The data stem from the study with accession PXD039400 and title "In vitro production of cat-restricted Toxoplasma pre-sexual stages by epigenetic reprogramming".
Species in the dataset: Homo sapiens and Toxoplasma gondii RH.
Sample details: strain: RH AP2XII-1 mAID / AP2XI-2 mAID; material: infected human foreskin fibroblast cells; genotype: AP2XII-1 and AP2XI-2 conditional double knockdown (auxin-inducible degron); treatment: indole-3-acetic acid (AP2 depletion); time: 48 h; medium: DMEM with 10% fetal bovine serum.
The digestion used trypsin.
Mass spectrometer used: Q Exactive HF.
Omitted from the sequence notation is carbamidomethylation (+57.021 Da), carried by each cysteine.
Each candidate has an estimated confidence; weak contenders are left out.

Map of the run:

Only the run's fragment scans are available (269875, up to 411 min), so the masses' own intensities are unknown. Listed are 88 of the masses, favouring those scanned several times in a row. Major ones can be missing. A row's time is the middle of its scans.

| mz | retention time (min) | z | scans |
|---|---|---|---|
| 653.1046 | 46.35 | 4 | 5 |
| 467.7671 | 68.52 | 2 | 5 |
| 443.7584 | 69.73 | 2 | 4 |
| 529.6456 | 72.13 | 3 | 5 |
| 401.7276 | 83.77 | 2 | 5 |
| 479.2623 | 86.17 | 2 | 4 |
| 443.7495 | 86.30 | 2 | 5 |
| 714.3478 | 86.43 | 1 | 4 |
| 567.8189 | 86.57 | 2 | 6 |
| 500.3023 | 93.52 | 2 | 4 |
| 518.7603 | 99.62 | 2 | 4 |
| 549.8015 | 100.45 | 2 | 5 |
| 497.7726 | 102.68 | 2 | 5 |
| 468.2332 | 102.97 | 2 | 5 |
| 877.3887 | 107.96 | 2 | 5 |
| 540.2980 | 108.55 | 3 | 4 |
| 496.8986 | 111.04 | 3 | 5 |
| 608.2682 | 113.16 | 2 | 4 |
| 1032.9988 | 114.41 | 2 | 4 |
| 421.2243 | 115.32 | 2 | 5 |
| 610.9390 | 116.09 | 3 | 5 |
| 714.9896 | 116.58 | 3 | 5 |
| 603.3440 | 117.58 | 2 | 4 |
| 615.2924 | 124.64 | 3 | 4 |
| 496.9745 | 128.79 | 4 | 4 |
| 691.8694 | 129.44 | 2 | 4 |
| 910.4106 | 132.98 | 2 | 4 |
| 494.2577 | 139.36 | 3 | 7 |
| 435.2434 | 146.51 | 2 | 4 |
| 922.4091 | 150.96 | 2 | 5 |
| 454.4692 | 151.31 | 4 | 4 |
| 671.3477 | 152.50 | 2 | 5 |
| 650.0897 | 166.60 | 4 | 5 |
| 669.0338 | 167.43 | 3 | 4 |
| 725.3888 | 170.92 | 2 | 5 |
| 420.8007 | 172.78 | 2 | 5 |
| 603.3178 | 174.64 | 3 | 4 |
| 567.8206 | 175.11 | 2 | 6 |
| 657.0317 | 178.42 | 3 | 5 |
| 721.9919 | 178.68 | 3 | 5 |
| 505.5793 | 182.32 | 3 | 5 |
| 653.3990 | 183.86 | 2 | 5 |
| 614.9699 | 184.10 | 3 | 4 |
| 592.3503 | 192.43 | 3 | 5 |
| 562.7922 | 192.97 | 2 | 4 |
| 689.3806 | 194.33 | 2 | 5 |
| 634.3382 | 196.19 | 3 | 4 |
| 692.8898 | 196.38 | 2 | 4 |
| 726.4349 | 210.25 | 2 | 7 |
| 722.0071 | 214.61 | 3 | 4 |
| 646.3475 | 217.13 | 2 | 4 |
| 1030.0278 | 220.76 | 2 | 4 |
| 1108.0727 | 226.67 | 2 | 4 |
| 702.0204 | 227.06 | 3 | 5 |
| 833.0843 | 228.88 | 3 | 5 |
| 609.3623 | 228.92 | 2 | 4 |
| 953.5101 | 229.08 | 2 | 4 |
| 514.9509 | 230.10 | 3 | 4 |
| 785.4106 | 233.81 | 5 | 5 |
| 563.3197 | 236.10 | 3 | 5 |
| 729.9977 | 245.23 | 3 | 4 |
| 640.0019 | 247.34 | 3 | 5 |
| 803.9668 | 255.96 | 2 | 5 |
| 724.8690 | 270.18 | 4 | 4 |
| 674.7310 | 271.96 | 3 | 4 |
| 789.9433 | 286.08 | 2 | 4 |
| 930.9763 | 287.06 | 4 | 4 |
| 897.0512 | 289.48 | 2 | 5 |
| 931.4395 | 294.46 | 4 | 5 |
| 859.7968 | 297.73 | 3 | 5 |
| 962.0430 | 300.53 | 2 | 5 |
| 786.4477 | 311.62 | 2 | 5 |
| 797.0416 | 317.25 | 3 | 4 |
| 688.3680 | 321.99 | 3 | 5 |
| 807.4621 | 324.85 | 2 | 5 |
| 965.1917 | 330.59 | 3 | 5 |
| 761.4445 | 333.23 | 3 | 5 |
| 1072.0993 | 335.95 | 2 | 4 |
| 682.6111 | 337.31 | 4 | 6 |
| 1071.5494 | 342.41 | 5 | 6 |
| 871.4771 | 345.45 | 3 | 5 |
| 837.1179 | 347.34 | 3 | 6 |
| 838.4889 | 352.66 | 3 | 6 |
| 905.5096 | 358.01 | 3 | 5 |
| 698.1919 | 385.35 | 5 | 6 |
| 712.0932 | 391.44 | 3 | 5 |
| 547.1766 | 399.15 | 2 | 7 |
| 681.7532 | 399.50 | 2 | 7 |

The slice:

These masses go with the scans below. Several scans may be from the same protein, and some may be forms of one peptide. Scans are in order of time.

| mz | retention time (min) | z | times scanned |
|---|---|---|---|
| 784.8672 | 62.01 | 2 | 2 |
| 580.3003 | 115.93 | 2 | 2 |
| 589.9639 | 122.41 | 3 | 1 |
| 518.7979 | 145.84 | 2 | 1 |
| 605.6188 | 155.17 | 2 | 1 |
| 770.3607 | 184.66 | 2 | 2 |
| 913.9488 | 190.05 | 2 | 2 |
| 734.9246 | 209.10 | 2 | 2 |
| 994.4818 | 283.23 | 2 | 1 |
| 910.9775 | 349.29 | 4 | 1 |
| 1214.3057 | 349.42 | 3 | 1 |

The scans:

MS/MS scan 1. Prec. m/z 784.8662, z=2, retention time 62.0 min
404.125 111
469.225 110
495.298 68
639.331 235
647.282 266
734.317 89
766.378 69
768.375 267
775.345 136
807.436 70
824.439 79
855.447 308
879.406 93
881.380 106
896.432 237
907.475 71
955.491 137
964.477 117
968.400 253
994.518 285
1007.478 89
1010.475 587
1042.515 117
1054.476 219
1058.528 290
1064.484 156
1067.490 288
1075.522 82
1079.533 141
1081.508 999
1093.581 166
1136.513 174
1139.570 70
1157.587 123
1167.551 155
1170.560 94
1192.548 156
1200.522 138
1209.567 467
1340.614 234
Leading candidate: EVMQANQEGIMYR (99%)
Ion assignments: 1081.51 y9, 1010.48 y8, 1209.57 y10, 768.38 y6, 896.43 y7, 639.33 y5, 1340.61 y11, 1192.55 y10-NH3, 1064.48 y9-NH3, 469.23 y3, 879.41 y7-NH3

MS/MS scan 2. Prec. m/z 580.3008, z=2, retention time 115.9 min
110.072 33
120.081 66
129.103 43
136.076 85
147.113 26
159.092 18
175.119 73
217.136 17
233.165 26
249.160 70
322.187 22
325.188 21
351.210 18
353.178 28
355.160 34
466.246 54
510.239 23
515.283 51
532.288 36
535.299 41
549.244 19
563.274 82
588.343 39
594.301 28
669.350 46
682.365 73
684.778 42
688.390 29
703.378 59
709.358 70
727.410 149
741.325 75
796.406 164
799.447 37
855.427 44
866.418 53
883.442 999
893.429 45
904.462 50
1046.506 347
Leading candidate: LYSNFNFVR (99%)
Ion assignments: 883.44 y7, 1046.51 y8, 796.41 y6, 136.08 Y immonium, 175.12 y1, 682.37 y5, 249.16 a2, 120.08 F immonium, 866.42 y7-NH3, 535.30 y4

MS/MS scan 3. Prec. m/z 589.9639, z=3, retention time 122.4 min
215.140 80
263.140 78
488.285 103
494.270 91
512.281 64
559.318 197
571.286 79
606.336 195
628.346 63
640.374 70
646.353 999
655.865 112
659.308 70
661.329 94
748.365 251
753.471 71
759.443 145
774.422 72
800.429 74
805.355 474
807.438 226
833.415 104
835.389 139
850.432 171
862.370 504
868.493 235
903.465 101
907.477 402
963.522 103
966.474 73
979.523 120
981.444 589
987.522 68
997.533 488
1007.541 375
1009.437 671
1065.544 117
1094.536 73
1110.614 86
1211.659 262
Leading candidate: VFDRDGN(deam)GFISAAELR (85%) or something unlisted (15%)
Ion assignments: 646.35 y6, 1009.44 b9, 981.44 a9, 862.37 b8, 805.36 b7, 559.32 y5, 759.44 y7, 963.52 y9, 488.29 y4, 628.35 y6-H2O

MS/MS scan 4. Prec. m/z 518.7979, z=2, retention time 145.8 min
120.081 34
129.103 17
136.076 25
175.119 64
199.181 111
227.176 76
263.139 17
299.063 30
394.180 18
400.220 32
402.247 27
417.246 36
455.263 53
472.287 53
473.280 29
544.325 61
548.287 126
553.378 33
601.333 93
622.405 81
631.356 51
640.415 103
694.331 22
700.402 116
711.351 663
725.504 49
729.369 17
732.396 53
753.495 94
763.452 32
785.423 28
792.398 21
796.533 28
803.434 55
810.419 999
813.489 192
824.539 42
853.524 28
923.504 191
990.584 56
Leading candidate: LLVYMLER (99%)
Ion assignments: 810.42 y6, 711.35 y5, 923.50 y7, 548.29 y4, 199.18 a2, 227.18 b2, 175.12 y1, 417.25 y3, 400.22 y3-NH3, 136.08 Y immonium, 694.33 y5-NH3, 394.18 VYM internal, 263.14 VY internal

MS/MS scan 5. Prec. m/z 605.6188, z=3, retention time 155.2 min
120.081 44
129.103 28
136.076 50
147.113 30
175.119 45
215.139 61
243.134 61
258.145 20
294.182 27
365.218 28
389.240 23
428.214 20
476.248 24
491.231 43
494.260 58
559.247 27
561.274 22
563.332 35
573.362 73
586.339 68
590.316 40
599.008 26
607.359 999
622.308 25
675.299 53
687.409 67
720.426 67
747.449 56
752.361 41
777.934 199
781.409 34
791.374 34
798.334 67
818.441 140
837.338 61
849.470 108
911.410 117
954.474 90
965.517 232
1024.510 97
Leading candidate: M(ox)KDTDTEEELIEAFK (90%)
Ion assignments: 849.47 y7, 720.43 y6, 837.34 b7, 494.26 y4, 120.08 F immonium, 590.32 y5-NH3, 147.11 y1, 129.10 y1-H2O, 365.22 y3, 294.18 y2, 476.25 y4-H2O, 428.21 b4-CH4SO

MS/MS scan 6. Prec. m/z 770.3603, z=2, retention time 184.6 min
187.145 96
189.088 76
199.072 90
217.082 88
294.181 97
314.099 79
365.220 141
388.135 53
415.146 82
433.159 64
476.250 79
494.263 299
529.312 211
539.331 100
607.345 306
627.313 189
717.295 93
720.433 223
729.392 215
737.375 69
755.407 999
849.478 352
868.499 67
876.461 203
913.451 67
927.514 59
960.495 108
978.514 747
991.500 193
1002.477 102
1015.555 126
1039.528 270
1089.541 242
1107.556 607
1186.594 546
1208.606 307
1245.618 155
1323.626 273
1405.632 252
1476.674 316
Compared with scan 5, the neutral mass is about 275.13 Da lighter. The peaks in common include that scan's y2, y3, y4, y6 and y7.
Leading candidate: DTDTEEELIEAFK (99%)
Ion assignments: 978.51 y8, 1107.56 y9, 849.48 y7, 1208.61 y10, 607.35 y5, 494.26 y4, 1323.63 y11, 1089.54 y9-H2O, 720.43 y6, 365.22 y3, 960.50 y8-H2O, 294.18 y2, 199.07 b2-H2O, 217.08 b2, 415.15 b4-H2O, 314.10 b3-H2O, 476.25 y4-H2O, 189.09 a2, 433.16 b4, 388.14 EEE internal

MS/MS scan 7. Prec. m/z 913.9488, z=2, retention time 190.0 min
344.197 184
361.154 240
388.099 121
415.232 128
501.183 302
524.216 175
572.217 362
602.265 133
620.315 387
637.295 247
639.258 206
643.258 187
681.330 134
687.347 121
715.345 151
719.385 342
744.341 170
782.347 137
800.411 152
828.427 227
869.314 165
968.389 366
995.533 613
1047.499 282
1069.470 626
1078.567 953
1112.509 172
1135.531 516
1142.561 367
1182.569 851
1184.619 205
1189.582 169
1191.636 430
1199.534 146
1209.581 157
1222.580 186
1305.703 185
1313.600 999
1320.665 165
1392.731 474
Leading candidate: VLEAVMLCIDNSAYAR picked at isotope +2 (70%) or something unlisted (30%)
Ion assignments: 1313.60 y11, 1182.57 y10, 1069.47 y9, 681.33 y6

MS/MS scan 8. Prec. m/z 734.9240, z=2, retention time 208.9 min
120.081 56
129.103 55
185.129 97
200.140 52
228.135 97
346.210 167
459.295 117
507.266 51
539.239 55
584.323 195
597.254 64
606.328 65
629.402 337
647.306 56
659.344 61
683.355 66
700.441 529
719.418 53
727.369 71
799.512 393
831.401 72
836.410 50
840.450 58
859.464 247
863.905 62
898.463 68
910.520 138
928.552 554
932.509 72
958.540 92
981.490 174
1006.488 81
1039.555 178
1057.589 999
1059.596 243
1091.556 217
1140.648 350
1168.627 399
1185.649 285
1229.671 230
Leading candidate: LAVQEEVAGLIAGAK (99%)
Ion assignments: 1057.59 y11, 928.55 y10, 700.44 y8, 1168.63 y12-NH3, 799.51 y9, 629.40 y7, 1185.65 y12, 584.32 y12-H2O²⁺, 346.21 y4, 459.30 y5, 228.14 VQ internal, 185.13 b2, 840.45 b8, 129.10 y1-H2O, 200.14 y2-H2O

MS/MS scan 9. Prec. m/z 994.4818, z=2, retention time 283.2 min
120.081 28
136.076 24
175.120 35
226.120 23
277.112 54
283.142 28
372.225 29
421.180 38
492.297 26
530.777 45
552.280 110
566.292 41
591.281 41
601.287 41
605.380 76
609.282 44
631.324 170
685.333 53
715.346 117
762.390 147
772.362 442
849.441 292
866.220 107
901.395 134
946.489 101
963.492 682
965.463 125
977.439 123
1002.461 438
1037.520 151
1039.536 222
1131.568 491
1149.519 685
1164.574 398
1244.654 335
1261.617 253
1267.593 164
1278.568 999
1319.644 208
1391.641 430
Leading candidate: unknown
Several fragments fit a peptide of similar m/z: HAAIVLEDNPALEDTLEFTEGYTFER/3 at m/z 994.15, with 175.12 y1, 492.30 b5, 552.28 y4, 605.38 b6, 772.36 y6, 849.44 b8, 963.49 b9, 1149.52 y9, 1278.57 y10, 1391.64 y11

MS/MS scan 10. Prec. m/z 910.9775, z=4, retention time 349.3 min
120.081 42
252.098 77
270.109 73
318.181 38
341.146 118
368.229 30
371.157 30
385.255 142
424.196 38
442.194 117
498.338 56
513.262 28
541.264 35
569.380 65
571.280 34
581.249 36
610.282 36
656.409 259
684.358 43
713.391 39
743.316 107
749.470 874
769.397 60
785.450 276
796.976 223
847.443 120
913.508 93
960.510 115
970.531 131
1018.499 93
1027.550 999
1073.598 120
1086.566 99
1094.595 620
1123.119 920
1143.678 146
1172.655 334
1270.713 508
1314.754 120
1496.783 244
Leading candidate: (ac)-ASSAPSDAAVSDPVVGPPPVLCIFPFRDPALPVPR (60%) or something unlisted (40%)
Ion assignments: 1123.12 y20²⁺, 749.47 y7, 1270.71 y23²⁺, 1172.66 y21²⁺, 341.15 b4-H2O, 442.19 PSDAA internal, 270.11 b3-H2O, 120.08 F immonium, 541.26 PSDAAV internal, 371.16 APSD internal
Apparently also in the isolation window: LGFYGLDESDLDKVFHLPTTTFIGGQESALPLR/4 at m/z 909.97, with 318.18 b3, 385.26 y3, 498.34 y4, 569.38 y5, 656.41 y6, 785.45 y7, 913.51 y8, 970.53 y9, 1027.55 y10

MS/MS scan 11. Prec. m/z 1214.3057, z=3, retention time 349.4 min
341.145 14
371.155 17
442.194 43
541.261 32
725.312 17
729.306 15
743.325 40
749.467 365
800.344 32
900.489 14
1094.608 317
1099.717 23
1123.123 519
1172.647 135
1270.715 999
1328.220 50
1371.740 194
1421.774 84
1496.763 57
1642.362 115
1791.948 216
Leading candidate: (ac)-ASSAPSDAAVSDPVVGPPPVLCIFPFRDPALPVPR (90%)
Ion assignments: 1270.72 y23²⁺, 1123.12 y20²⁺, 749.47 y7, 1094.61 y19²⁺, 1371.74 y25²⁺, 1172.65 y21²⁺, 1328.22 y24²⁺, 442.19 PSDAA internal, 800.34 b9, 541.26 PSDAAV internal, 371.16 APSD internal, 729.31 b8, 341.15 b4-H2O

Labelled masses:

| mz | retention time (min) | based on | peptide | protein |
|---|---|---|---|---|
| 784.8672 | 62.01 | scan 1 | EVMQANQEGIMYR | CRAL/TRIO domain-containing protein (B6KGQ8) |
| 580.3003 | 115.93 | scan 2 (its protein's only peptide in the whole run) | LYSNFNFVR | Putative transmembrane protein (A0A125YN50) (rests on one peptide) |
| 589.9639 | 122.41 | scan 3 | VFDRDGN(deam)GFISAAELR | Calmodulin (B9PR42) |
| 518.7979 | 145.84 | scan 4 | LLVYMLER | CRAL/TRIO domain-containing protein (B6KGQ8) |
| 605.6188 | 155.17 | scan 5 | M(ox)KDTDTEEELIEAFK | Calmodulin (B9PR42) |
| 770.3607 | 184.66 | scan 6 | DTDTEEELIEAFK | Calmodulin (B9PR42) |
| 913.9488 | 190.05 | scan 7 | VLEAVMLCIDNSAYAR picked at isotope +2 (uncertain) | 26S proteasome non-ATPase regulatory subunit 4,putative (B9PM09), if the peptide is right |
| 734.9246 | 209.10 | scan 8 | LAVQEEVAGLIAGAK | 26S proteasome non-ATPase regulatory subunit 4,putative (B9PM09) |
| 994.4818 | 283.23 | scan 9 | not assigned | - |
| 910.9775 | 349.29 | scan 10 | (ac)-ASSAPSDAAVSDPVVGPPPVLCIFPFRDPALPVPR (uncertain) | CRAL/TRIO domain-containing protein (B6KGQ8), if the peptide is right |
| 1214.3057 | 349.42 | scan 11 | (ac)-ASSAPSDAAVSDPVVGPPPVLCIFPFRDPALPVPR | CRAL/TRIO domain-containing protein (B6KGQ8) |

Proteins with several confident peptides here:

- Scans 1, 4 and 11: 3 peptides of CRAL/TRIO domain-containing protein (BN1205_005570, B6KGQ8, Toxoplasma gondii). These scans cover residues 2-36, 138-150 and 180-187 of its 433 residues. Scan 10 may belong here too.
- Scans 3, 5 and 6: 3 peptides of Calmodulin (BN1205_002630, B9PR42, Toxoplasma gondii). These scans cover residues 77-107 of its 149 residues.